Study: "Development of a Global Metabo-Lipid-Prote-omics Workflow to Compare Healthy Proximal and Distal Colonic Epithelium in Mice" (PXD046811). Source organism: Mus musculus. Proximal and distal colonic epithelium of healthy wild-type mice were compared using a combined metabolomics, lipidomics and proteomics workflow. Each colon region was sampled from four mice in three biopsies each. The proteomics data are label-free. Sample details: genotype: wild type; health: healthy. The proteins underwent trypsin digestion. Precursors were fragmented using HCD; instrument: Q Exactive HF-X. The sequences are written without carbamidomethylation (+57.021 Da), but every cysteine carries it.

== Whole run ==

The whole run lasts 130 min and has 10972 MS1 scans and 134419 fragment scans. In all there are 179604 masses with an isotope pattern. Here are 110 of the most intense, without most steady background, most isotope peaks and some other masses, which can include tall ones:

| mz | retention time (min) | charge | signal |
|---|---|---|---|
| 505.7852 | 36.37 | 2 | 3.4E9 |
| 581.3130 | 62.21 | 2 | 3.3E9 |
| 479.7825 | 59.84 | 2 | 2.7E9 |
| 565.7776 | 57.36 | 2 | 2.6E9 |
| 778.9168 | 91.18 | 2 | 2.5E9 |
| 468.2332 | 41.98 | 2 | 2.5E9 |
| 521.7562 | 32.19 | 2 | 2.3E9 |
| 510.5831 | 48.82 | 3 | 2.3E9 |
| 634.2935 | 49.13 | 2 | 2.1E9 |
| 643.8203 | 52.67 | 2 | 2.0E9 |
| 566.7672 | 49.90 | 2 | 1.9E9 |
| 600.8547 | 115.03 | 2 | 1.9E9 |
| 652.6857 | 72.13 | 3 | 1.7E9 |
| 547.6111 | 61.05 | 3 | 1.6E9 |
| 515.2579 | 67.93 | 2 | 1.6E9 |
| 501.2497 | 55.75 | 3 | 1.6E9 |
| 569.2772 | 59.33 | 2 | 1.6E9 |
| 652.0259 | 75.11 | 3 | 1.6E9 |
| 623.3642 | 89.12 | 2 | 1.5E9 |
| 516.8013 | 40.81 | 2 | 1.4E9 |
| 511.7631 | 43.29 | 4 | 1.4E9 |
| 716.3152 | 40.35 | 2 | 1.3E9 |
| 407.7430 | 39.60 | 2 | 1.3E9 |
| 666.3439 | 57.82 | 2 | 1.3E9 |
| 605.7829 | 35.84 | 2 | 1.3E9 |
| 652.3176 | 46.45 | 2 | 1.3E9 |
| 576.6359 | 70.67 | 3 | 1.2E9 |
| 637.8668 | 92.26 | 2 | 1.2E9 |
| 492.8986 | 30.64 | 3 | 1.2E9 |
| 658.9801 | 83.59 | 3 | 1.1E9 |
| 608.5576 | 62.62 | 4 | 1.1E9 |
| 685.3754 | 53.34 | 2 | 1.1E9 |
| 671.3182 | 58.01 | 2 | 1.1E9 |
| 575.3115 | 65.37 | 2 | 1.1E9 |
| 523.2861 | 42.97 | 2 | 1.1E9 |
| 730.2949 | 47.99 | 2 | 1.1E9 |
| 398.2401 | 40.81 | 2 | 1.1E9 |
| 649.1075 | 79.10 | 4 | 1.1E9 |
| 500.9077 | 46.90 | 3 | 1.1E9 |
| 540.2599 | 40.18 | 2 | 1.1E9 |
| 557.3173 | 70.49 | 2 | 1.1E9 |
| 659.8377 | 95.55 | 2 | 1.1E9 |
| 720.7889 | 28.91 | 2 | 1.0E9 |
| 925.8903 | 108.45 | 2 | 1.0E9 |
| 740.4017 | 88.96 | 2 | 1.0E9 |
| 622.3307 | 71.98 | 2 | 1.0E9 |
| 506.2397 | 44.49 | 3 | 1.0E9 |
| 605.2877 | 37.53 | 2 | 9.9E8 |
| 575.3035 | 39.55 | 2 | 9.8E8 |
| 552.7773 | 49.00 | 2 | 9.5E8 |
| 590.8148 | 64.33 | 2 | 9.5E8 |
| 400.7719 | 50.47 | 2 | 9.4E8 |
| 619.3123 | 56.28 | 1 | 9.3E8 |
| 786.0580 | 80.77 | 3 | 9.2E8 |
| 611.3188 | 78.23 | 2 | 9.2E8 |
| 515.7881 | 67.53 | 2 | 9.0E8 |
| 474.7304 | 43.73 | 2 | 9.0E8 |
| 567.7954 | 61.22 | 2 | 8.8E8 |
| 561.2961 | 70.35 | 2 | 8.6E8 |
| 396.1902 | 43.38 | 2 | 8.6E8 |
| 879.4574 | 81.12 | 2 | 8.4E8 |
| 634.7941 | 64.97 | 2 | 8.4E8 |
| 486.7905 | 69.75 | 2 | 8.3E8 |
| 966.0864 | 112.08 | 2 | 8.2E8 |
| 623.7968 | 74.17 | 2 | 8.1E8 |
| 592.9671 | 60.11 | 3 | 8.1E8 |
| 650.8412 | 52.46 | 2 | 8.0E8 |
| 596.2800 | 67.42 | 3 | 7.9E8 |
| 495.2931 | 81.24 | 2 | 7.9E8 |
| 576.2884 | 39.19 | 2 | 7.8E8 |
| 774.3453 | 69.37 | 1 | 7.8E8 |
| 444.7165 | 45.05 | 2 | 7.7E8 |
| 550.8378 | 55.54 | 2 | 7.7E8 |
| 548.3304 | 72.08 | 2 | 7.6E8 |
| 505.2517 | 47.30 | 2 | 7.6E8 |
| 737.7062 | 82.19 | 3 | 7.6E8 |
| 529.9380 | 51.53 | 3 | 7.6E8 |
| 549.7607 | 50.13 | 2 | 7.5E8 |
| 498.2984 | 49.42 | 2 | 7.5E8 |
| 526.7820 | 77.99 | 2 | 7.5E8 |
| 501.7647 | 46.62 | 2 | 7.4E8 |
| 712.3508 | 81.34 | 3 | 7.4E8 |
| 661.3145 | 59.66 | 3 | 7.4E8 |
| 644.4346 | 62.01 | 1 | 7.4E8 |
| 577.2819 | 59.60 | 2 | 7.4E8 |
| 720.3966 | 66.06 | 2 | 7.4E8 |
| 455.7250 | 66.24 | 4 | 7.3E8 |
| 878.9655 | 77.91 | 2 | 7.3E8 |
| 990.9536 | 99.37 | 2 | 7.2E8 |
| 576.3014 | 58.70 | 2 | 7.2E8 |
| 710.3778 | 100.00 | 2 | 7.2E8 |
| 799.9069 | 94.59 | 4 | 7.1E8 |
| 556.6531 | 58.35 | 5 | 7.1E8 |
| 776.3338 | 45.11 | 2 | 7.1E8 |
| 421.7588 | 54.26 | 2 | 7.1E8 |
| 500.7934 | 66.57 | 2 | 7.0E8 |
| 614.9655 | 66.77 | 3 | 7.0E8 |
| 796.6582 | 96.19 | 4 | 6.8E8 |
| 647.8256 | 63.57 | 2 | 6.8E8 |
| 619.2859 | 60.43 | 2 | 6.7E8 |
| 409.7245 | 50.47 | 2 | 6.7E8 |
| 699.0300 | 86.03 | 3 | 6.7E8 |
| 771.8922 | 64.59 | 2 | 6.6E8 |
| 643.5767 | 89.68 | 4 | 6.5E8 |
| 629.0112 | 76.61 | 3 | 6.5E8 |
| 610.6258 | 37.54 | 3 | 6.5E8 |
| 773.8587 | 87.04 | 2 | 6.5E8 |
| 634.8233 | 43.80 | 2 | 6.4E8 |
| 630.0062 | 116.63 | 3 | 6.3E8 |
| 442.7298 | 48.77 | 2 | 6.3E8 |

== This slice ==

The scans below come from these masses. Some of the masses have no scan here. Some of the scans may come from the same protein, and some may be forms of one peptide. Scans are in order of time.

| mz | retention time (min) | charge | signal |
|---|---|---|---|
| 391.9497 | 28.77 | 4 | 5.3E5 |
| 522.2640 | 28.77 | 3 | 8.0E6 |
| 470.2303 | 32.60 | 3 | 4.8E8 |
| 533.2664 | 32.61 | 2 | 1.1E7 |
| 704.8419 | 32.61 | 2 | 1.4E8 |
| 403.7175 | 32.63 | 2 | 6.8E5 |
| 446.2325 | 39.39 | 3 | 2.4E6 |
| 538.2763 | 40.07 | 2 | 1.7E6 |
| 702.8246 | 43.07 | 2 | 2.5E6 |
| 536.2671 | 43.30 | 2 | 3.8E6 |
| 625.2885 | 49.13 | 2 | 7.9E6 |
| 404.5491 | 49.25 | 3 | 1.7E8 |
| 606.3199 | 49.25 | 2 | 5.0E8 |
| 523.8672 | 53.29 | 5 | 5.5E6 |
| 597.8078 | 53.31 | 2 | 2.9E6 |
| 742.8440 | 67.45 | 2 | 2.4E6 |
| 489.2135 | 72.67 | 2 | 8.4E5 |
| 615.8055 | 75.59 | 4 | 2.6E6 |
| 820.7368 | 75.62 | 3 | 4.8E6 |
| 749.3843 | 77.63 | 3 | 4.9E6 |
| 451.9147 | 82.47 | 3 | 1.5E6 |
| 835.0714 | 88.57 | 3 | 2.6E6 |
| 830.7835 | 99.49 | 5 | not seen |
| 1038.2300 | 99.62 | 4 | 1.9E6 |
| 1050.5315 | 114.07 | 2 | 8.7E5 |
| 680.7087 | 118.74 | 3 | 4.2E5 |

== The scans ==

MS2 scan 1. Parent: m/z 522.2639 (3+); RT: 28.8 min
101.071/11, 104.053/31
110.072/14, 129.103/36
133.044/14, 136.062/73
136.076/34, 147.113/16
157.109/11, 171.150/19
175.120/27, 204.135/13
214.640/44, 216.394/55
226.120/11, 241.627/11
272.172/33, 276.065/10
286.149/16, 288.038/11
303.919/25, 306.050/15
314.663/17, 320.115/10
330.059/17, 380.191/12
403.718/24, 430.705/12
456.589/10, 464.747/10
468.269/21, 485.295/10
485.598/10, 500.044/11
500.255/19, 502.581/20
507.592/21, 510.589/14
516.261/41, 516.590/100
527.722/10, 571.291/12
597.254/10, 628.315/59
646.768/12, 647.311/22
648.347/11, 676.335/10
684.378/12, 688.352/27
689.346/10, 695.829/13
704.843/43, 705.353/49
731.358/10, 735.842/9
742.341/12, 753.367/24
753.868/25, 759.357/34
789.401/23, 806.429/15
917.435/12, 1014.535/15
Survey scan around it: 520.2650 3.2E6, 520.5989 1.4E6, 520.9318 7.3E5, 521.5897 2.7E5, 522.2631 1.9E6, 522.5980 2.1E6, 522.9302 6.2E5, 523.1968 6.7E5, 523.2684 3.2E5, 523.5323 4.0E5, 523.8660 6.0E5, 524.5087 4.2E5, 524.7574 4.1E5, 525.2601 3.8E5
Peak labels: 516.590 -> p-NH3^3, 628.315 -> b7, 214.640 -> y3^2, 704.843 -> y14^2, 516.261 -> p-H2O^3, 759.357 -> b8, 136.076 -> imm. Y, 272.172 -> y2, 104.053 -> imm. M, 175.120 -> y1, 688.352 -> y6-NH3, 403.718 -> y7^2, 789.401 -> y7-NH3, 647.311 -> b13^2, 468.269 -> y4-NH3, 500.255 -> b5, 314.663 -> b7^2, 286.149 -> b6^2, 806.429 -> y7, 695.829 -> b14^2, 742.341 -> b8-NH3, 430.705 -> b9^2, 917.435 -> b10, 571.291 -> b6, 157.109 -> y1-H2O, 241.627 -> b5-H2O^2, 101.071 -> imm. Q, 485.295 -> y4, 676.335 -> y13^2, 731.358 -> a8
Sequences that fit:
1) RGASQAGMTGYGRPR: 0.99

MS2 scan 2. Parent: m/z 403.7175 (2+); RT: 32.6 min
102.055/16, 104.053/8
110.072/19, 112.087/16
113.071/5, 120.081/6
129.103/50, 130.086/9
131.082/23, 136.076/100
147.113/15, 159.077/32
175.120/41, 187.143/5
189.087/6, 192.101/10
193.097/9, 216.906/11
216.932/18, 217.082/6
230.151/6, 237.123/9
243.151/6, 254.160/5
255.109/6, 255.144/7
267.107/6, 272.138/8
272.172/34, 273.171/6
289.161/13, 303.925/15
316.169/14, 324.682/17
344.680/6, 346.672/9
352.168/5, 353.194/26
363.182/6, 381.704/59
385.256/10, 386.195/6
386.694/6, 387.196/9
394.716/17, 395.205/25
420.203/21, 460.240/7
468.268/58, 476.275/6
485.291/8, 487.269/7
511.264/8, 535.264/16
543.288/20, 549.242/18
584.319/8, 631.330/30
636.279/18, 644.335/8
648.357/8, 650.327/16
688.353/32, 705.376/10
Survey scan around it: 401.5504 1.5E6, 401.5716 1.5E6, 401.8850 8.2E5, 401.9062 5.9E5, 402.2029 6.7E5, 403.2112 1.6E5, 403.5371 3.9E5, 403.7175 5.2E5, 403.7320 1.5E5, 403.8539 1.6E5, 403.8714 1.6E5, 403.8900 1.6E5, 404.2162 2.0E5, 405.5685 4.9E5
Relative to scan 1, the neutral mass is about 758.35 Da lighter. Shared peaks include that scan's y1, y2 and y4.
Peak labels: 136.076 -> imm. Y, 468.268 -> y4-NH3, 175.120 -> y1, 272.172 -> y2, 159.077 -> b2, 688.353 -> y6-NH3, 631.330 -> y5-NH3, 353.194 -> y6^2, 395.205 -> p-NH3^2, 131.082 -> a2, 394.716 -> p-H2O^2, 324.682 -> y5^2, 535.264 -> b5, 112.087 -> imm. R-NH3, 316.169 -> y5-NH3^2, 705.376 -> y6, 648.357 -> y5, 485.291 -> y4, 255.144 -> y2-NH3, 243.151 -> y4^2, 344.680 -> y6-NH3^2, 254.160 -> y2-H2O
Sequences that fit:
1) TGYGRPR: 0.95

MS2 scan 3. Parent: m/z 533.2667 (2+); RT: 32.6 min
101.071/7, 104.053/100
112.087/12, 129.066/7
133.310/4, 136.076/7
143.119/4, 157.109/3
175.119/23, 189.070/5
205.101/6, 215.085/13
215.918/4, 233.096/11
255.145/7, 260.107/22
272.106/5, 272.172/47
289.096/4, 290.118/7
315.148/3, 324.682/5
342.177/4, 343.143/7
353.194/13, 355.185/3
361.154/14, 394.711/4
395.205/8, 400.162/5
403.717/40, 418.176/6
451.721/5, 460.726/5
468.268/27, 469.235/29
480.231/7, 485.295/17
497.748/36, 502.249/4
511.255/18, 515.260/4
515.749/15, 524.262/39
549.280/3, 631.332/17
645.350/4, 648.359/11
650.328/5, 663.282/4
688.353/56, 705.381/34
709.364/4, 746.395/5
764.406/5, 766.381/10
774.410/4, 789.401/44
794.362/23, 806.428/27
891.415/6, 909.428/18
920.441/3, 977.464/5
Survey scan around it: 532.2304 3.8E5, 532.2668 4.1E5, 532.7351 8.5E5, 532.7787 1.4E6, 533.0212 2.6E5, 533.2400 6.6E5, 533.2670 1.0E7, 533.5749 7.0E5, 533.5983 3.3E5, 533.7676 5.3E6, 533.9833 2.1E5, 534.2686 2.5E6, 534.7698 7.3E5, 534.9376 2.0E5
Relative to scan 2, the neutral mass is about 259.10 Da heavier. The two peak together, so the shorter may have broken off the longer in the ion source. Recurring here: that scan's y1, y2, y4, y5, y5^2, y6 and y6^2. Shifted by that mass: that scan's b2 to 418.176 (b5 here), b5 to 794.362 (b8 here).
Peak labels: 104.053 -> imm. M, 688.353 -> y6-NH3, 272.172 -> y2, 789.401 -> y7-NH3, 403.717 -> y7^2, 524.262 -> p-H2O^2, 497.748 -> y9^2, 705.381 -> y6, 469.235 -> y8^2, 468.268 -> y4-NH3, 806.428 -> y7, 794.362 -> b8, 175.119 -> y1, 260.107 -> b3, 631.332 -> y5-NH3, 485.295 -> y4, 361.154 -> b4, 215.085 -> MT-H2O internal, 353.194 -> y6^2, 112.087 -> imm. R-NH3, 233.096 -> MT internal, 648.359 -> y5, 395.205 -> y7-NH3^2, 136.076 -> imm. Y, 101.071 -> a2, 255.145 -> y2-NH3, 343.143 -> b4-H2O, 129.066 -> b2, 290.118 -> GMT internal, 205.101 -> MT-CO internal, 891.415 -> b9, 418.176 -> b5, 977.464 -> y9-NH3, 272.106 -> GMT-H2O internal, 460.726 -> y8-NH3^2, 189.070 -> GM internal, 324.682 -> y5^2, 400.162 -> b5-H2O, 394.711 -> y7-H2O^2, 157.109 -> y1-H2O, 920.441 -> y8-NH3
Sequences that fit:
1) AGMTGYGRPR: 0.99

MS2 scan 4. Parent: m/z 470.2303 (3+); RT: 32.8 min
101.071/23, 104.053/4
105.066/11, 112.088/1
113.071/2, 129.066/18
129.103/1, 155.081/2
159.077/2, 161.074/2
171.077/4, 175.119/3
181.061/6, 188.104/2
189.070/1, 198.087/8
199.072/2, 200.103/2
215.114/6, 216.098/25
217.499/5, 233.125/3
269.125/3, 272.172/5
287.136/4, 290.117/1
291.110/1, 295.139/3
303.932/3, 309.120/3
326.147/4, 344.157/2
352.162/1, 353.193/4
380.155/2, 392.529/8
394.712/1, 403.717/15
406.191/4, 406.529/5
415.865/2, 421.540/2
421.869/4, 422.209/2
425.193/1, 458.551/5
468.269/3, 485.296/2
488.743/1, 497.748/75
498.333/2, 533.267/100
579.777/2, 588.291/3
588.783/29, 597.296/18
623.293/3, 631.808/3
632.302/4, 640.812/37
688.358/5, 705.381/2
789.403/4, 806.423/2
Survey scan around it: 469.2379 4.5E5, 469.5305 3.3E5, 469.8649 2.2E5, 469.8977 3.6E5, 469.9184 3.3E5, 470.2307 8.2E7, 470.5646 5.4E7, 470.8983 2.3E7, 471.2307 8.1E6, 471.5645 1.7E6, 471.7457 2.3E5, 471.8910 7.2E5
Compared with scan 1, the neutral mass is about 156.10 Da lighter. The peaks in common include that scan's y1, y2, y4, y7 and y7^2. Moved by the same mass: that scan's b5 to 344.157 (b4 here).
Peak labels: 533.267 -> y10^2, 497.748 -> y9^2, 640.812 -> y12^2, 588.783 -> y11-NH3^2, 216.098 -> b3, 101.071 -> a2, 129.066 -> b2, 597.296 -> y11^2, 403.717 -> y7^2, 198.087 -> b3-H2O, 688.358 -> y6-NH3, 272.172 -> y2, 326.147 -> b4-H2O, 789.403 -> y7-NH3, 632.302 -> y12-NH3^2, 353.193 -> y6^2, 104.053 -> imm. M, 287.136 -> ASQ internal, 468.269 -> y4-NH3, 269.125 -> ASQ-H2O internal, 588.291 -> y11-H2O^2, 175.119 -> y1, 631.808 -> y12-H2O^2, 806.423 -> y7, 705.381 -> y6, 485.296 -> y4, 188.104 -> a3, 161.074 -> GM-CO internal, 159.077 -> AS internal, 200.103 -> QA internal, 344.157 -> b4, 112.088 -> imm. R-NH3, 394.712 -> y7-H2O^2, 189.070 -> GM internal, 290.117 -> GMT internal, 488.743 -> y9-H2O^2
Sequences that fit:
1) GASQAGMTGYGRPR: 0.99

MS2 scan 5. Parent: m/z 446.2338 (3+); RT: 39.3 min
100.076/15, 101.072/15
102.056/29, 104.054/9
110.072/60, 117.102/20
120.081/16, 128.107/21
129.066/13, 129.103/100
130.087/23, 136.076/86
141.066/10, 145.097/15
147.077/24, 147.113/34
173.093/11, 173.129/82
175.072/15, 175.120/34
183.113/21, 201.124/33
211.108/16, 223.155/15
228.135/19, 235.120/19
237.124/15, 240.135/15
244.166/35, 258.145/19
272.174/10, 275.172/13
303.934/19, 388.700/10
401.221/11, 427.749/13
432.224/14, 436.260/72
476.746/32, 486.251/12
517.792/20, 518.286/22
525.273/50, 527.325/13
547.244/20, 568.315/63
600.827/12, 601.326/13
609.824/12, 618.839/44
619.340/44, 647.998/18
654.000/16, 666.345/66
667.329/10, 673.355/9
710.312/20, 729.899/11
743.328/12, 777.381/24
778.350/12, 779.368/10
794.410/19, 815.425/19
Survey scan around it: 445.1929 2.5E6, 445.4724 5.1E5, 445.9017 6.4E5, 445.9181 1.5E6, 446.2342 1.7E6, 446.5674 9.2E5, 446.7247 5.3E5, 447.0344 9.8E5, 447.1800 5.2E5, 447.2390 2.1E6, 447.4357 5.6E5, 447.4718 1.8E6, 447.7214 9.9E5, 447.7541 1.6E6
Peak labels: 129.103 -> y1-H2O, 110.072 -> imm. H, 525.273 -> y9^2, 244.166 -> y2, 147.113 -> y1, 476.746 -> y8^2, 102.056 -> imm. E, 147.077 -> a2, 130.087 -> y1-NH3, 815.425 -> y7, 175.072 -> b2, 101.072 -> imm. Q
Sequences that fit:
1) SSLPHSQENLPK: 0.99

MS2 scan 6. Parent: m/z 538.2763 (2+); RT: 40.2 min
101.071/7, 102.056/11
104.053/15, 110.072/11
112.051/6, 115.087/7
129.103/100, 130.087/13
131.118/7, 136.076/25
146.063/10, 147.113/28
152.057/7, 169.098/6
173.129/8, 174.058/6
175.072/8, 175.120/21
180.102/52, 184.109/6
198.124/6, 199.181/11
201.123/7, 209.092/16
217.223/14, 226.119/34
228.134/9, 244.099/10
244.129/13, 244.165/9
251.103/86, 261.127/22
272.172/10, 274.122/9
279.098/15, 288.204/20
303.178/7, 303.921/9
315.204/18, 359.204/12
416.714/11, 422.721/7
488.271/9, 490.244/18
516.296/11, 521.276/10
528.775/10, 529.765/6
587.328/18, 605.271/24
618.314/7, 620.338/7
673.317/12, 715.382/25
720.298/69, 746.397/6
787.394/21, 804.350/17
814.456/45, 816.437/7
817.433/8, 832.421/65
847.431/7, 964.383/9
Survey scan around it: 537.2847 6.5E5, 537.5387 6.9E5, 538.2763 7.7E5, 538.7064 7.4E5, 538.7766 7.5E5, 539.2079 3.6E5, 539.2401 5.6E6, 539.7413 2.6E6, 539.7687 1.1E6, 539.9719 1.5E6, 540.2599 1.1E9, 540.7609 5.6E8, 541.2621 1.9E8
Peak labels: 129.103 -> y1-H2O, 832.421 -> y7, 226.119 -> b2-H2O, 147.113 -> y1, 130.087 -> y1-NH3, 244.129 -> b2, 416.714 -> y7^2, 521.276 -> y4, 620.338 -> y5, 529.765 -> p-NH3^2
Sequences that fit:
1) DKPDVSTWK: 0.98

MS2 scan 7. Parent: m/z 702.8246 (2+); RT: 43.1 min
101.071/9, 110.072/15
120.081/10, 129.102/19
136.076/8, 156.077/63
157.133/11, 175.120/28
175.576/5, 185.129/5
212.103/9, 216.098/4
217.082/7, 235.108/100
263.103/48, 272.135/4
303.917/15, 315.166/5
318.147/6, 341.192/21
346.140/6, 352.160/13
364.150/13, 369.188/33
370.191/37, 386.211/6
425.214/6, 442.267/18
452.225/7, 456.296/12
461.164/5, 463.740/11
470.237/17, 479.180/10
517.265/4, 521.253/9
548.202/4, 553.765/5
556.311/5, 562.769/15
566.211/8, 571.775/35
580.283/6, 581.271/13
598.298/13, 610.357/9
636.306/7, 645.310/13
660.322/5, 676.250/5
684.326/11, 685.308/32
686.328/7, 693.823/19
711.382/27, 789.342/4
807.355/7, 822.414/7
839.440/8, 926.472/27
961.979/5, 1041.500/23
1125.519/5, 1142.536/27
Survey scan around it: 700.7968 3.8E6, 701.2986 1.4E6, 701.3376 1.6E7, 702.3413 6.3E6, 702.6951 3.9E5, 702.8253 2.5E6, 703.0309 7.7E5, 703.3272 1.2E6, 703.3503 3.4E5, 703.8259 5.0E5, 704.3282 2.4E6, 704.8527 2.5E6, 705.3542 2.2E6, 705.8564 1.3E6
Peak labels: 235.108 -> a2, 156.077 -> y1, 263.103 -> b2, 571.775 -> y10^2, 926.472 -> y8, 711.382 -> y6, 1142.536 -> y10, 1041.500 -> y9, 341.192 -> y3, 693.823 -> p-H2O^2, 470.237 -> y4, 562.769 -> y10-H2O^2, 110.072 -> imm. H, 364.150 -> b3, 581.271 -> y5-NH3, 645.310 -> y11^2, 598.298 -> y5, 463.740 -> y8^2, 479.180 -> b4, 120.081 -> imm. F, 101.071 -> imm. Q, 521.253 -> y9^2, 839.440 -> y7, 566.211 -> b5, 822.414 -> y7-NH3, 807.355 -> b7, 636.306 -> y11-H2O^2, 217.082 -> TD internal, 452.225 -> y4-H2O, 346.140 -> b3-H2O, 580.283 -> y5-H2O, 461.164 -> b4-H2O, 1125.519 -> y10-NH3, 315.166 -> EGK internal, 789.342 -> b7-H2O, 216.098 -> SQ internal, 548.202 -> b5-H2O
Sequences that fit:
1) DFTDSQLQEGKH: 0.99

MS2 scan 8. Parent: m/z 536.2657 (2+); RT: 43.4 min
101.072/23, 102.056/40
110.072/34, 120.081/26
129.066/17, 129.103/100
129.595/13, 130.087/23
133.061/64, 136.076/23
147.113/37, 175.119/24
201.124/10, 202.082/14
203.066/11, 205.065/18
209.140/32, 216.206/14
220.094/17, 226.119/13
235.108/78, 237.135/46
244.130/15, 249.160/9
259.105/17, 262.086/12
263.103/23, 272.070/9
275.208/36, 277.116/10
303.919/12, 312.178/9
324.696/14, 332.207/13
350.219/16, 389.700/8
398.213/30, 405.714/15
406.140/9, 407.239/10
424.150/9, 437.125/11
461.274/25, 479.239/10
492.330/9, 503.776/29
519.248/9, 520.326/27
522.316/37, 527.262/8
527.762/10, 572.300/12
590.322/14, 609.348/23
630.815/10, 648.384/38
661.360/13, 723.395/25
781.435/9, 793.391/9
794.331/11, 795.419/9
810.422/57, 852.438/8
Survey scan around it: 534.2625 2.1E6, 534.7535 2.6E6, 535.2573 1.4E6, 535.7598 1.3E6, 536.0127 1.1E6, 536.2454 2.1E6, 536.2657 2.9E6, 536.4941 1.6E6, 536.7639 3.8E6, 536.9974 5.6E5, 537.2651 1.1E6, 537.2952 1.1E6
Peak labels: 133.061 -> y1, 237.135 -> b2, 648.384 -> b6, 110.072 -> imm. H, 209.140 -> a2, 398.213 -> b7^2, 520.326 -> b5, 101.072 -> imm. Q, 259.105 -> y3-H2O, 220.094 -> y2, 350.219 -> b3, 324.696 -> b6^2, 202.082 -> y2-H2O, 332.207 -> b3-H2O, 203.066 -> y2-NH3, 407.239 -> b4, 277.116 -> y3, 527.762 -> p-H2O^2 13C, 424.150 -> y4, 406.140 -> y4-H2O, 492.330 -> a5, 795.419 -> b7, 527.262 -> p-H2O^2, 389.700 -> b7-NH3^2, 852.438 -> b8
Sequences that fit:
1) HVIGLQM(ox)GSN: 0.99

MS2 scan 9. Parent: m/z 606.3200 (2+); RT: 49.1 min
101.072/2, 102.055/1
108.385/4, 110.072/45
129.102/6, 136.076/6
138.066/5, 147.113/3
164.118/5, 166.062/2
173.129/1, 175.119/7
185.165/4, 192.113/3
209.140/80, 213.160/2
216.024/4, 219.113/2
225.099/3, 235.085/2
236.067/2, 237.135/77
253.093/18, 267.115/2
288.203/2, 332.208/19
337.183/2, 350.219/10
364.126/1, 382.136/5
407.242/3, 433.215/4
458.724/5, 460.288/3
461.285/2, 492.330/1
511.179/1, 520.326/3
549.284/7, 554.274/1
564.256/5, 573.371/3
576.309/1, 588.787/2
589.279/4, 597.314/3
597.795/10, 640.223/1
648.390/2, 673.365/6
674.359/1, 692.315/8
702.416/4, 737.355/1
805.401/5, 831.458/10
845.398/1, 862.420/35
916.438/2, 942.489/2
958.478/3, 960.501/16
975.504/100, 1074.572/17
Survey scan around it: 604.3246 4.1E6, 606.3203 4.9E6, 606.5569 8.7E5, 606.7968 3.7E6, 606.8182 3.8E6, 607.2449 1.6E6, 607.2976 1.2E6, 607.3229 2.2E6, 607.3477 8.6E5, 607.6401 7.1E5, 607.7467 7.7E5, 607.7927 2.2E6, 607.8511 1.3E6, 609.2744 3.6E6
Compared with scan 8, the neutral mass is about 140.11 Da heavier. Shared peaks include that scan's b2, b3, b4, b5 and b6. Moved by the same mass: that scan's y4 to 564.256 (y5 here).
Peak labels: 975.504 -> y9, 209.140 -> a2, 237.135 -> b2, 110.072 -> imm. H, 862.420 -> y8, 332.208 -> b3-H2O, 1074.572 -> y10, 350.219 -> b3, 692.315 -> y6, 175.119 -> y1, 564.256 -> y5, 805.401 -> y7, 433.215 -> y4, 185.165 -> VI-CO internal, 958.478 -> y9-NH3, 520.326 -> b5, 407.242 -> b4, 597.314 -> p-H2O^2, 101.072 -> imm. Q, 648.390 -> b6, 213.160 -> VI internal, 845.398 -> y8-NH3, 492.330 -> a5
Sequences that fit:
1) HVIGLQMGSNR: 0.99

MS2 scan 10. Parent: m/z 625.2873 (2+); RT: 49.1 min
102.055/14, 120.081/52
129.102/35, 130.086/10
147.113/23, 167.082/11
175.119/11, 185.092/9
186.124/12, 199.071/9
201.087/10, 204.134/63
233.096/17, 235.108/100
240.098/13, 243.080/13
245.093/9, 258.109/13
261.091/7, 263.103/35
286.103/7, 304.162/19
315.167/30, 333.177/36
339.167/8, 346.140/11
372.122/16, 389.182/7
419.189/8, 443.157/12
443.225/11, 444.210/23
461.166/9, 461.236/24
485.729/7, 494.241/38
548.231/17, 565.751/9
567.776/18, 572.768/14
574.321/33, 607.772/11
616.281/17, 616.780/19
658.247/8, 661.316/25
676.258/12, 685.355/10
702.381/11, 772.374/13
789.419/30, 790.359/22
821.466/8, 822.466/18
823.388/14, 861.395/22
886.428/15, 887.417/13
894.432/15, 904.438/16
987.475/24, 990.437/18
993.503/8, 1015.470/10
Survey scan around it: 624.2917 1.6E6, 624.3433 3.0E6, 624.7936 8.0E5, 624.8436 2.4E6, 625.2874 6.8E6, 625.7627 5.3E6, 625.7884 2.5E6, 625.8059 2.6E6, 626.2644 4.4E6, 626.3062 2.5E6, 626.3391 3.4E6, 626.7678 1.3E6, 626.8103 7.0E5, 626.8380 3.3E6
Compared with scan 7, this peptide measures about 155.07 Da lighter. The peaks in common include scan 7's b2. Shifted by that mass, divided by the ion's charge: that scan's y10 to 987.475 (y9 here), y10^2 to 494.241 (y9^2 here), y11^2 to 567.776 (y10^2 here).
Peak labels: 235.108 -> a2, 204.134 -> y2, 120.081 -> imm. F, 494.241 -> y9^2, 333.177 -> y3, 129.102 -> y1-H2O, 263.103 -> b2, 574.321 -> y5, 315.167 -> y3-H2O, 987.475 -> y9, 461.236 -> y4, 444.210 -> y4-NH3, 147.113 -> y1, 616.780 -> p-NH3^2, 567.776 -> y10^2, 616.281 -> p-H2O^2, 904.438 -> y8, 886.428 -> y8-H2O, 102.055 -> imm. E, 887.417 -> y8-NH3, 258.109 -> QE internal, 240.098 -> QE-H2O internal, 443.157 -> b4-H2O, 676.258 -> b6, 186.124 -> y2-H2O, 702.381 -> y6, 443.225 -> y4-H2O, 346.140 -> b3, 685.355 -> y6-NH3, 130.086 -> y1-NH3, 199.071 -> T(-h2o)D internal, 461.166 -> b4, 245.093 -> b2-H2O, 658.247 -> b6-H2O, 485.729 -> y9-NH3^2, 286.103 -> T(-h2o)DS internal
Sequences that fit:
1) DFT(-h2o)DSQLQEGK: 0.60
2) DFTD(-h2o)SQLQEGK: 0.30
These differ only in where the modification sits.

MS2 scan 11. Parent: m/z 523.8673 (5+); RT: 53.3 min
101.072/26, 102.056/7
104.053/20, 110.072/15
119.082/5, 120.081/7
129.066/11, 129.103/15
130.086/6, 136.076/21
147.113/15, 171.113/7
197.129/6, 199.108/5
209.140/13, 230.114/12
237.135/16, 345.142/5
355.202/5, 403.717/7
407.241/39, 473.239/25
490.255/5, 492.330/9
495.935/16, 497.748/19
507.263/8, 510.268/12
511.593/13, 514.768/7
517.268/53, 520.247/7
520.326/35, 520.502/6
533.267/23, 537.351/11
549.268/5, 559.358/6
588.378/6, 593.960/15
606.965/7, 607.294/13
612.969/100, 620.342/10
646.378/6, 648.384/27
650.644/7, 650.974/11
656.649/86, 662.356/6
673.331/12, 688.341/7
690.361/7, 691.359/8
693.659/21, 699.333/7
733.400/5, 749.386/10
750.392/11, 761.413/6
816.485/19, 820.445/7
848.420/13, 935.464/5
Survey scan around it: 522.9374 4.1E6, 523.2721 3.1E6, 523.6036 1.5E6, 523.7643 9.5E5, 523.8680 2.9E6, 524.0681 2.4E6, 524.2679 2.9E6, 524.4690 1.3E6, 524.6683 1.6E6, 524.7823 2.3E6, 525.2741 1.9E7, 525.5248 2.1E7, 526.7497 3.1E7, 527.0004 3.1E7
Peak labels: 612.969 -> y18^3, 407.241 -> b4, 520.326 -> b5, 648.384 -> b6, 101.072 -> imm. Q, 533.267 -> y10^2, 136.076 -> imm. Y, 104.053 -> imm. M, 497.748 -> y9^2, 237.135 -> b2, 110.072 -> imm. H, 593.960 -> y17^3, 209.140 -> a2, 129.066 -> GA internal, 492.330 -> a5, 171.113 -> IG internal, 699.333 -> y20^3, 403.717 -> y7^2, 761.413 -> b7-H2O
Sequences that fit:
1) HVIGLQMGSNR(me)GASQAGMTGYGRPR: 0.35

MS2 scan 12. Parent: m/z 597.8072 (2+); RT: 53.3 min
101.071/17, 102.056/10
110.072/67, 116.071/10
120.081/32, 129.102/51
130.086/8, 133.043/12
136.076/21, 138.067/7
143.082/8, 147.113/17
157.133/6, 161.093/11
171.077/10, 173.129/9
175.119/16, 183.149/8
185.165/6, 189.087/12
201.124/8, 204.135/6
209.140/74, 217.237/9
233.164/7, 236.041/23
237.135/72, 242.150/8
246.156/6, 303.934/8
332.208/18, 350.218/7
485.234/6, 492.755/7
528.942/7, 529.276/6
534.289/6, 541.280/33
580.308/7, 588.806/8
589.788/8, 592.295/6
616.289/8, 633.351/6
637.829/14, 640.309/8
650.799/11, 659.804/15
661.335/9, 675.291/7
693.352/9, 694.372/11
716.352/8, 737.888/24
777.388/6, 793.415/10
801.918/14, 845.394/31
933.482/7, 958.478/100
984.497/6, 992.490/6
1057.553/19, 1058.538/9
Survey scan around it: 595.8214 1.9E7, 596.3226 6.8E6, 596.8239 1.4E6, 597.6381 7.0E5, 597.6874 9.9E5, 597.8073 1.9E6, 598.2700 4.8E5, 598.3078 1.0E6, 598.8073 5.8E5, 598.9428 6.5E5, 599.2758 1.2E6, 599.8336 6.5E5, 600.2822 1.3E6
Peak labels: 958.478 -> y9, 209.140 -> a2, 237.135 -> b2, 110.072 -> imm. H, 845.394 -> y8, 1057.553 -> y10, 332.208 -> b3-H2O, 101.071 -> imm. Q, 175.119 -> y1, 588.806 -> p-H2O^2, 242.150 -> LQ internal, 675.291 -> y6, 350.218 -> b3, 529.276 -> y10^2
Sequences that fit:
1) HVIGLQMGSN(-nh3)R: 0.45
2) HVIGLQ(-nh3)MGSNR: 0.25
These differ only in where the modification sits.

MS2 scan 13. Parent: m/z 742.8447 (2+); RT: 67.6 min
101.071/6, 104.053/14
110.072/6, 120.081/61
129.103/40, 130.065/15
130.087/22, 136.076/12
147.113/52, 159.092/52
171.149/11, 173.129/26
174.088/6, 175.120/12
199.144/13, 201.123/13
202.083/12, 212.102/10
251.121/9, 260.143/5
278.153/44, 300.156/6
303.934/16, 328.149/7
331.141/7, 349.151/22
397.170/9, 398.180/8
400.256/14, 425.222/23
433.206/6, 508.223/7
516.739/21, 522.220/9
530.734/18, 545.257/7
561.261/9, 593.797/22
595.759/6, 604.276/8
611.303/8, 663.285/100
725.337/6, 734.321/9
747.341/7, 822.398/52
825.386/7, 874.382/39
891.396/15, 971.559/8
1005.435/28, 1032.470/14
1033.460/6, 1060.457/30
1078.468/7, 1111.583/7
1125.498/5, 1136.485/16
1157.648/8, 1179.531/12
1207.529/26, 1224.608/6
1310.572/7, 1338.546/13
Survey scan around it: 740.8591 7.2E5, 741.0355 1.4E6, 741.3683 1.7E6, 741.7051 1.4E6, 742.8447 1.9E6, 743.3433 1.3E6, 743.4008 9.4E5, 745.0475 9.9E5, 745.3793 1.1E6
Peak labels: 663.285 -> b6, 120.081 -> imm. F, 159.092 -> imm. W, 822.398 -> y6, 147.113 -> y1, 278.153 -> y2, 129.103 -> y1-H2O, 874.382 -> b8, 1060.457 -> b9, 1207.529 -> b10, 425.222 -> y3, 130.087 -> y1-NH3, 530.734 -> b9^2, 104.053 -> imm. M, 1032.470 -> a9, 136.076 -> imm. Y, 1179.531 -> a10, 212.102 -> PN internal, 522.220 -> b9-NH3^2, 734.321 -> p-NH3^2, 611.303 -> y4, 398.180 -> PNW internal, 595.759 -> b10-NH3^2, 260.143 -> y2-H2O
Sequences that fit:
1) GNYRGDPNWFMK: 0.99

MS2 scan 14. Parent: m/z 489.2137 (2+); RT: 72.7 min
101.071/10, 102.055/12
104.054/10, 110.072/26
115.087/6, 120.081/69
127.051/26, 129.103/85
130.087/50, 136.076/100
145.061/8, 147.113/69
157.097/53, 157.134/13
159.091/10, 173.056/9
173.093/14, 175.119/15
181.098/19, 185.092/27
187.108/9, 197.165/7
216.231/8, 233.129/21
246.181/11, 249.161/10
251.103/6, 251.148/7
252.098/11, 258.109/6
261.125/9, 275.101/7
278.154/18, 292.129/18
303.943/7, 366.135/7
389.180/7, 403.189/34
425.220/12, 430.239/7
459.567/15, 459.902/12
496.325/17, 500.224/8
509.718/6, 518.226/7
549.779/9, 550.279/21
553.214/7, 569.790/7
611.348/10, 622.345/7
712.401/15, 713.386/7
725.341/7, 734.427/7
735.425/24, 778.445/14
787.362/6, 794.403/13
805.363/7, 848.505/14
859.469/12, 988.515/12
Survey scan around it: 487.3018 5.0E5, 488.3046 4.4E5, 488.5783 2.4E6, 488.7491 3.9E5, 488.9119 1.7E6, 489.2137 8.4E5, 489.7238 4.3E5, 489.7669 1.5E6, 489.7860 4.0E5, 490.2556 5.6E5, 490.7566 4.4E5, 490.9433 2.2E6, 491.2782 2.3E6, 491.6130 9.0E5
Peak labels: 129.103 -> y1-H2O, 147.113 -> y1, 120.081 -> imm. F, 130.087 -> y1-NH3, 403.189 -> y6^2, 278.154 -> y2, 425.220 -> y3, 252.098 -> b3-H2O, 159.091 -> imm. W, 104.054 -> imm. M, 261.125 -> y2-NH3, 173.056 -> b2, 145.061 -> a2, 805.363 -> y6, 553.214 -> b5
Sequences that fit:
1) GDPN(-nh3)WFMK: 0.45

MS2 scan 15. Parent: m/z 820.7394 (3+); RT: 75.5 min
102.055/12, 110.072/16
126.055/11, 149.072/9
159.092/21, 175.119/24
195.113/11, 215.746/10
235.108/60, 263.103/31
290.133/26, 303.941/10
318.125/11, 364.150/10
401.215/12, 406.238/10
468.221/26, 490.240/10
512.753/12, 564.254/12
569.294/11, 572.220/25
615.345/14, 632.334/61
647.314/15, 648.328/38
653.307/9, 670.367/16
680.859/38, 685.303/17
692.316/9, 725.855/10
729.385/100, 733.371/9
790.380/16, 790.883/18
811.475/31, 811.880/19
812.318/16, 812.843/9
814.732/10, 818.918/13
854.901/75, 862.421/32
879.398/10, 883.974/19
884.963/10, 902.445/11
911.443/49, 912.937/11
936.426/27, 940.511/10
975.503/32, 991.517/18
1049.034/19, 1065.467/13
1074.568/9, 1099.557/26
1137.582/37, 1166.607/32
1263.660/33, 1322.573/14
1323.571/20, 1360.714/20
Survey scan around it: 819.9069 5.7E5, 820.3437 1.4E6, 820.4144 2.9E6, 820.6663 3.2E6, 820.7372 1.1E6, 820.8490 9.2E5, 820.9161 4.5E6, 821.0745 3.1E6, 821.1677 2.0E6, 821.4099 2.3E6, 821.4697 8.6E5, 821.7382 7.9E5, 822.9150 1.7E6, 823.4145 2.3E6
Relative to scan 7, the neutral mass is about 1055.56 Da heavier. The peaks in common include scan 7's b2 and b3. Moved by the same mass, divided by the ion's charge: scan 7's y8^2 to 991.517 (y18^2 here), y9^2 to 1049.034 (y19^2 here), y10^2 to 1099.557 (y20^2 here).
Peak labels: 235.108 -> a2, 862.421 -> y8, 975.503 -> y9, 263.103 -> b2, 1099.557 -> y20^2, 175.119 -> y1, 883.974 -> y16^2, 1049.034 -> y19^2, 991.517 -> y18^2, 790.883 -> b14-H2O^2, 685.303 -> b12-NH3^2, 670.367 -> y12^2, 110.072 -> imm. H, 818.918 -> y15-NH3^2, 102.055 -> imm. E, 564.254 -> y5, 364.150 -> b3, 814.732 -> p-H2O^3, 733.371 -> y20^3, 1074.568 -> y10, 692.316 -> y6
Sequences that fit:
1) DFTDSQLQEGKHVIGLQMGSNR: 0.99
Likely also present: GSSVHPPPGHAIPSEEELPPPPEEPVTLPER, charge 4, m/z 820.41; its peaks: 401.215 -> y3, 468.221 -> b5, 615.345 -> y5, 940.511 -> y8, 1137.582 -> b12, 1166.607 -> y10, 1263.660 -> y11, 1360.714 -> y12

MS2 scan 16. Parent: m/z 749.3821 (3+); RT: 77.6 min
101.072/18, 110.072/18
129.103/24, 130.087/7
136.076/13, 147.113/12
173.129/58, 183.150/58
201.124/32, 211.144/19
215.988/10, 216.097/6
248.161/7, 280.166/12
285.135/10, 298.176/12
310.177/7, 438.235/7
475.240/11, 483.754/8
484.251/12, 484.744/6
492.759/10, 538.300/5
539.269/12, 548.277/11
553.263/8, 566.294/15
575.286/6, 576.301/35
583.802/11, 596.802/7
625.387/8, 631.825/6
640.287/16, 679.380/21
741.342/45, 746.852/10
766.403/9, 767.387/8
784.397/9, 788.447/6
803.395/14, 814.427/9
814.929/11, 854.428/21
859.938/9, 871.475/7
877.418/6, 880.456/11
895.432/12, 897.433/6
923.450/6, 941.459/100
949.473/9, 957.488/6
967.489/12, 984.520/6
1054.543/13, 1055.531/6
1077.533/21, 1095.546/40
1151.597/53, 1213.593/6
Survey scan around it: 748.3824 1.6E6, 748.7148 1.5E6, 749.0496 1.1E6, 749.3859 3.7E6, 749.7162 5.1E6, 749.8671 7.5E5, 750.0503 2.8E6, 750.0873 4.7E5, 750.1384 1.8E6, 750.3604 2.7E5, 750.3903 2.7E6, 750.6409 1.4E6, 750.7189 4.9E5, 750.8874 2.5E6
Peak labels: 941.459 -> y8, 173.129 -> a2, 183.150 -> PI-CO internal, 1151.597 -> y10, 741.342 -> y6, 1095.546 -> b10, 576.301 -> y10^2, 201.124 -> b2, 129.103 -> y1-H2O, 679.380 -> b6, 854.428 -> y7, 1077.533 -> b10-H2O, 211.144 -> PI internal, 110.072 -> imm. H, 101.072 -> imm. Q, 566.294 -> b5, 136.076 -> imm. Y, 1054.543 -> y9, 298.176 -> PIS internal, 280.166 -> PIS-H2O internal, 484.251 -> b9^2, 967.489 -> b9, 539.269 -> b10-H2O^2, 147.113 -> y1, 880.456 -> b8, 548.277 -> b10^2, 475.240 -> b9-H2O^2, 949.473 -> b9-H2O, 553.263 -> y4, 438.235 -> y3, 310.177 -> y2, 130.087 -> y1-NH3, 596.802 -> b11^2, 923.450 -> y8-H2O, 957.488 -> y17-NH3^2, 216.097 -> SQ internal, 538.300 -> a5
Sequences that fit:
1) TVDLHISNSQPISLTSDQYK: 0.99

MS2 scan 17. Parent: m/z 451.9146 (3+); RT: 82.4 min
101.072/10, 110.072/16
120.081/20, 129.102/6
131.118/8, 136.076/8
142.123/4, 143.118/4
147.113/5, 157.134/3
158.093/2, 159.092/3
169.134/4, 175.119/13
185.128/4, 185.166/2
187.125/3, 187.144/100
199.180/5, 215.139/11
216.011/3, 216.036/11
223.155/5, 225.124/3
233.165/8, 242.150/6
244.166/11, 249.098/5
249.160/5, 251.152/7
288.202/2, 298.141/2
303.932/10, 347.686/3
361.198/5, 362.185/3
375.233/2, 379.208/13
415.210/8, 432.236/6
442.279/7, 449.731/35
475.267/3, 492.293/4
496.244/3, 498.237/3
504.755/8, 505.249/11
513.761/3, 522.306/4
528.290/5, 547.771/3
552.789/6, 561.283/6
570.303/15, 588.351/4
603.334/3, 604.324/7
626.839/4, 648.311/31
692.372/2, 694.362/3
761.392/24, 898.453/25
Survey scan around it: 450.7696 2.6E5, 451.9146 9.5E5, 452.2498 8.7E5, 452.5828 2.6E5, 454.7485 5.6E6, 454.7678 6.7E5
Peak labels: 187.144 -> a2, 449.731 -> y7^2, 648.311 -> y5, 898.453 -> y7, 761.392 -> y6, 110.072 -> imm. H, 570.303 -> y9^2, 379.208 -> LQH internal, 175.119 -> y1, 215.139 -> b2, 505.249 -> y8-NH3^2, 101.072 -> imm. Q, 504.755 -> y8-H2O^2, 415.210 -> y3-NH3, 251.152 -> HL internal, 432.236 -> y3, 242.150 -> LQ internal, 561.283 -> y4, 361.198 -> y2, 223.155 -> HL-CO internal, 492.293 -> ILQH internal, 626.839 -> y10^2, 159.092 -> imm. W, 513.761 -> y8^2, 158.093 -> y1-NH3
Sequences that fit:
1) TILQHLSEAWR: 0.99

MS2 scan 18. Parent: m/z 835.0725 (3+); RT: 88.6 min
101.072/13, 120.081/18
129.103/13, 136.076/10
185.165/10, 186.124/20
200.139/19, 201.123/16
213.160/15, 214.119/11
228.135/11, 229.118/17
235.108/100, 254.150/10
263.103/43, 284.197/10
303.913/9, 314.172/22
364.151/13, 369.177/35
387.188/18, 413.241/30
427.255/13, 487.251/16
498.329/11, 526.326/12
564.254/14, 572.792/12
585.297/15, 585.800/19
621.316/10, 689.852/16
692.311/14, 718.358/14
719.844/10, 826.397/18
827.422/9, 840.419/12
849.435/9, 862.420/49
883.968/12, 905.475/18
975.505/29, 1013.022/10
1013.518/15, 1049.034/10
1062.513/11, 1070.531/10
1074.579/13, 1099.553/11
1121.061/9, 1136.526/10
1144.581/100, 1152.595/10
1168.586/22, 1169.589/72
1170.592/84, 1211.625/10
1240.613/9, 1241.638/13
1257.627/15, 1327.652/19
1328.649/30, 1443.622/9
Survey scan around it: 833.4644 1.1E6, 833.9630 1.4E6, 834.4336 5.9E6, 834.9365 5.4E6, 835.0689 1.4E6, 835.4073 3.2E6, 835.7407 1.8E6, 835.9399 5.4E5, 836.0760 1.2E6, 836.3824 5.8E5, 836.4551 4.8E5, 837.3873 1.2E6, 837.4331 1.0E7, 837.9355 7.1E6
Peak labels: nothing assigned
Sequences that fit: unknown

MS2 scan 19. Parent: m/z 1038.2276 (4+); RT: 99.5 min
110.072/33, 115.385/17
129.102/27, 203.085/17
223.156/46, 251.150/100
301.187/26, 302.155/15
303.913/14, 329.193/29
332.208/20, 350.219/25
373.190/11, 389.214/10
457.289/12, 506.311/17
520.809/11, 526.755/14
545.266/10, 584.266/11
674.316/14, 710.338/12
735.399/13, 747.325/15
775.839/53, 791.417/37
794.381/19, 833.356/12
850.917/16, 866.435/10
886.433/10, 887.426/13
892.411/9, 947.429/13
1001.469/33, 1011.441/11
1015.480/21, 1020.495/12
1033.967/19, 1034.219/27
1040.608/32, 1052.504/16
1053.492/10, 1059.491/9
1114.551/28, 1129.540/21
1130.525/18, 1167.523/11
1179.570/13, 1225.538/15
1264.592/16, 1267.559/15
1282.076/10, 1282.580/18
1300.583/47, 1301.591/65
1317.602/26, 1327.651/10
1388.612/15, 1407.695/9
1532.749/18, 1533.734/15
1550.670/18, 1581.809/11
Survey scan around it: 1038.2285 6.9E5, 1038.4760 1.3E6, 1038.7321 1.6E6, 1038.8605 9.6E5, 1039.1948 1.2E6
Peak labels: 251.150 -> b2, 775.839 -> y14^2, 1300.583 -> y35^3, 223.156 -> a2, 110.072 -> imm. H, 129.102 -> y1-H2O, 1034.219 -> p-NH3^4 13C, 301.187 -> y3, 350.219 -> b3, 1015.480 -> b18^2, 1129.540 -> b20^2, 332.208 -> b3-H2O, 1033.967 -> p-NH3^4, 794.381 -> b14^2, 1282.580 -> y23^2 13C, 1550.670 -> y14, 506.311 -> b5, 1052.504 -> y9, 850.917 -> b15^2, 1267.559 -> y34^3, 1388.612 -> b12, 1225.538 -> y22^2, 747.325 -> y13^2, 526.755 -> y9^2, 735.399 -> y6, 457.289 -> y4, 833.356 -> y15^2, 710.338 -> b19^3, 1167.523 -> y10, 584.266 -> y10^2, 1011.441 -> y18^2, 886.433 -> b16^2, 866.435 -> y7, 1282.076 -> y23^2, 1059.491 -> b9
Sequences that fit:
1) HLVGVCYTEEEAKALAEEVEVQDGPNDDGEMFMRPGK: 0.99

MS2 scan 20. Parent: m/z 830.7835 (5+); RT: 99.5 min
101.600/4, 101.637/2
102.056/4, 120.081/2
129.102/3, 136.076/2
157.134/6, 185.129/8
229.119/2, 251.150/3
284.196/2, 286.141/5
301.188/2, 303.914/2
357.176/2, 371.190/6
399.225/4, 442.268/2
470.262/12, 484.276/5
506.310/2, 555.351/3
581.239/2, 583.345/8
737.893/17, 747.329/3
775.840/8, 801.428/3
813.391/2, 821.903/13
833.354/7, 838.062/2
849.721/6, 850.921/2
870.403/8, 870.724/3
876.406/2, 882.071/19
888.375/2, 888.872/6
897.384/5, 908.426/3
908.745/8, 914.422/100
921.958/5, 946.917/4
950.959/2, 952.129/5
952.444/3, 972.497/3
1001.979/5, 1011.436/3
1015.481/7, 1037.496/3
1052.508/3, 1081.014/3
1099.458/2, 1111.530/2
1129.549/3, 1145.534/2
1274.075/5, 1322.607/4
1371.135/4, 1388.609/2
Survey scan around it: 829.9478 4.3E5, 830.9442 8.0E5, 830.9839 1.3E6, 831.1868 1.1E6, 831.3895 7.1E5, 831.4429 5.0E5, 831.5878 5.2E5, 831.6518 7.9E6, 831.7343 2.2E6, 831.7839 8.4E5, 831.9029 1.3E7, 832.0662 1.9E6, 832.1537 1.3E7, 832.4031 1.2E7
Same neutral mass as scan 19, in a different charge state and at about the same time. Recurring here: that scan's b15^2, b18^2, y3, y9, y13^2, y14^2, y15^2 and y18^2.
Peak labels: 775.840 -> y14^2, 833.354 -> y15^2, 1015.481 -> b18^2, 888.872 -> y16-NH3^2, 897.384 -> y16^2, 946.917 -> y17^2, 102.056 -> imm. E, 1052.508 -> y9, 129.102 -> y1-H2O, 1011.436 -> y18^2, 251.150 -> b2, 747.329 -> y13^2, 850.921 -> b15^2, 950.959 -> b17^2, 301.188 -> y3, 136.076 -> imm. Y, 1388.609 -> b12, 888.375 -> y16-H2O^2, 506.310 -> b5, 120.081 -> imm. F
Sequences that fit:
1) HLVGVCYTEEEAKALAEEVEVQDGPNDDGEMFMRPGK: 0.90

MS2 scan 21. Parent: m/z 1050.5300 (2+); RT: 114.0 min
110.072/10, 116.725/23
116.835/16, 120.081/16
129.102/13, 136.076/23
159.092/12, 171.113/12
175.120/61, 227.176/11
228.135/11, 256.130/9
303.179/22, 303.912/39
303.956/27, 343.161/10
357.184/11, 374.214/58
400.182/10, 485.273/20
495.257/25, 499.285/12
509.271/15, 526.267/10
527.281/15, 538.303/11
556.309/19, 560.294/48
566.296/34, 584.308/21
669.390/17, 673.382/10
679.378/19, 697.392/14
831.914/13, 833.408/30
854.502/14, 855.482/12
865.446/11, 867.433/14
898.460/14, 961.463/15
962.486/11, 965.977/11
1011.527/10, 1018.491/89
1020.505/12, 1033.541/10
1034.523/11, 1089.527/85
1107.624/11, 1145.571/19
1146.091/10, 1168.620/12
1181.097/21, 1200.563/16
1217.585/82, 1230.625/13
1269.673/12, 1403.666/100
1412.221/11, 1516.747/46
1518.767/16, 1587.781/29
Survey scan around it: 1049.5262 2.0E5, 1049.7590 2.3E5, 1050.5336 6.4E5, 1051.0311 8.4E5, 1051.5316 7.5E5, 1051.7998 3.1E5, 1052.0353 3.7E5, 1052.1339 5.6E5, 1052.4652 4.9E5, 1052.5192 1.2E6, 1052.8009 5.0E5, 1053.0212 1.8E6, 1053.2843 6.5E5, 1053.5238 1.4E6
Peak labels: 1403.666 -> y11, 1018.491 -> y8, 1089.527 -> y9, 1217.585 -> y10, 175.120 -> y1, 374.214 -> y3, 560.294 -> y4, 1516.747 -> y12, 566.296 -> b7-H2O, 833.408 -> y6, 1587.781 -> y13, 495.257 -> b6-H2O, 303.179 -> y2, 584.308 -> b7, 556.309 -> a7, 679.378 -> b8-H2O, 669.390 -> a8, 1200.563 -> y10-NH3, 961.463 -> y7, 697.392 -> b8, 159.092 -> imm. W, 171.113 -> b2, 357.184 -> y3-NH3, 228.135 -> b3, 343.161 -> b4, 400.182 -> b5, 673.382 -> y5, 1011.527 -> b10
Sequences that fit:
1) GLGN(deam)GLALWQAGQCLWAQR: 0.99

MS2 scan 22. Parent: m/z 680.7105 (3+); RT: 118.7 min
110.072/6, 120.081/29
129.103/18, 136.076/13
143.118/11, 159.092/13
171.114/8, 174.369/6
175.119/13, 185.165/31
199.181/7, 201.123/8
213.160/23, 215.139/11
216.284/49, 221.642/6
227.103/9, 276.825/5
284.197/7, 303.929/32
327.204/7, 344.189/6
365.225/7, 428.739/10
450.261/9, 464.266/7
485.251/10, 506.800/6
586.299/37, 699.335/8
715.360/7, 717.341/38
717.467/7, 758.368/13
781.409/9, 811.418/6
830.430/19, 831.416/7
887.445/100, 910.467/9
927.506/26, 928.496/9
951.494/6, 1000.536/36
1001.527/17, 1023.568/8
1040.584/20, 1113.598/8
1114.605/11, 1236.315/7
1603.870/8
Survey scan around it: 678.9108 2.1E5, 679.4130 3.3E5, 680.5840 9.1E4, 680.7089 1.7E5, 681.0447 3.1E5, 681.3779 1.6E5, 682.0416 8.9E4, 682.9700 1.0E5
Peak labels: 887.445 -> y7, 717.341 -> y5, 586.299 -> y4, 1000.536 -> y8, 185.165 -> a2, 120.081 -> imm. F, 927.506 -> b8, 213.160 -> b2, 1040.584 -> b9, 830.430 -> y6, 175.119 -> y1, 159.092 -> imm. W, 136.076 -> imm. Y, 143.118 -> IG-CO internal, 485.251 -> y3, 428.739 -> b7^2, 1023.568 -> b9-NH3, 171.114 -> IG internal, 699.335 -> y5-H2O, 284.197 -> LIG internal, 327.204 -> b3
Sequences that fit:
1) IVNKWNTALIGLMTYFR: 0.99

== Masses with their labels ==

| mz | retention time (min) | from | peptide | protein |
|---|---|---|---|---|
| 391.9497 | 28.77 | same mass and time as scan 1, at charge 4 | RGASQAGMTGYGRPR | Tagln |
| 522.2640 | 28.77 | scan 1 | RGASQAGMTGYGRPR | Tagln |
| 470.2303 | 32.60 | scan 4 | GASQAGMTGYGRPR | Tagln |
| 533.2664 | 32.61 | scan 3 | AGMTGYGRPR | Tagln |
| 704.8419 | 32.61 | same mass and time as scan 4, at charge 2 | GASQAGMTGYGRPR | Tagln |
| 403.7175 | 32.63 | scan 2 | TGYGRPR | Tagln |
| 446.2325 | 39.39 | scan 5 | SSLPHSQENLPK | Irf3 |
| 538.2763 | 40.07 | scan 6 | DKPDVSTWK | Irf3 |
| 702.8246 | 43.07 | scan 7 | DFTDSQLQEGKH | Tagln |
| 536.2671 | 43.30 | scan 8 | HVIGLQM(ox)GSN | Tagln |
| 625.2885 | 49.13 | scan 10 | DFT(-h2o)DSQLQEGK (site uncertain) | Tagln |
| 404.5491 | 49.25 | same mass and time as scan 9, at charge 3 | HVIGLQMGSNR | Tagln |
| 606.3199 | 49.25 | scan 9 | HVIGLQMGSNR | Tagln |
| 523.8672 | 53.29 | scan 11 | HVIGLQMGSNR(me)GASQAGMTGYGRPR (only a guess) | Tagln, if the peptide is right |
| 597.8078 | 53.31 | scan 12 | HVIGLQMGSN(-nh3)R (only a guess) | Tagln, if the peptide is right |
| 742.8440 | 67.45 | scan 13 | GNYRGDPNWFMK | Tagln |
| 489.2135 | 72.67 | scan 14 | GDPN(-nh3)WFMK (only a guess) | Tagln, if the peptide is right |
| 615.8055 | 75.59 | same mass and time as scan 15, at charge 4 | DFTDSQLQEGKHVIGLQMGSNR | Tagln |
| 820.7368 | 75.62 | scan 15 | DFTDSQLQEGKHVIGLQMGSNR | Tagln |
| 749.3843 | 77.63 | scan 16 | TVDLHISNSQPISLTSDQYK | Irf3 |
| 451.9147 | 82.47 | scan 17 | TILQHLSEAWR | Prpf8 |
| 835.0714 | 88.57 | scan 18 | unknown | - |
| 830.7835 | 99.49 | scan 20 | HLVGVCYTEEEAKALAEEVEVQDGPNDDGEMFMRPGK | Cyc1 |
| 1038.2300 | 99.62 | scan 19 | HLVGVCYTEEEAKALAEEVEVQDGPNDDGEMFMRPGK | Cyc1 |
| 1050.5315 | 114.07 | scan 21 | GLGN(deam)GLALWQAGQCLWAQR | Irf3 |
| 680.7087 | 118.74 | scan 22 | IVNKWNTALIGLMTYFR | Prpf8 |

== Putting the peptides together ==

- Scans 1, 2, 3, 4, 7, 8, 9, 10, 13 and 15: 10 peptides of Transgelin (Tagln, P37804). These scans cover residues 143-154 and 162-197 of its 201 residues. Scans 11, 12 and 14 may belong here too.
- Scans 5, 6, 16 and 21: 4 peptides of Interferon regulatory factor 3 (Irf3, P70671). These scans cover residues 69-77, 130-141, 260-278 and 382-401 of its 419 residues.
- Scans 17 and 22: 2 peptides of Pre-mRNA-processing-splicing factor 8 (Prpf8, Q99PV0). These scans cover residues 708-718 and 1259-1275 of its 2335 residues.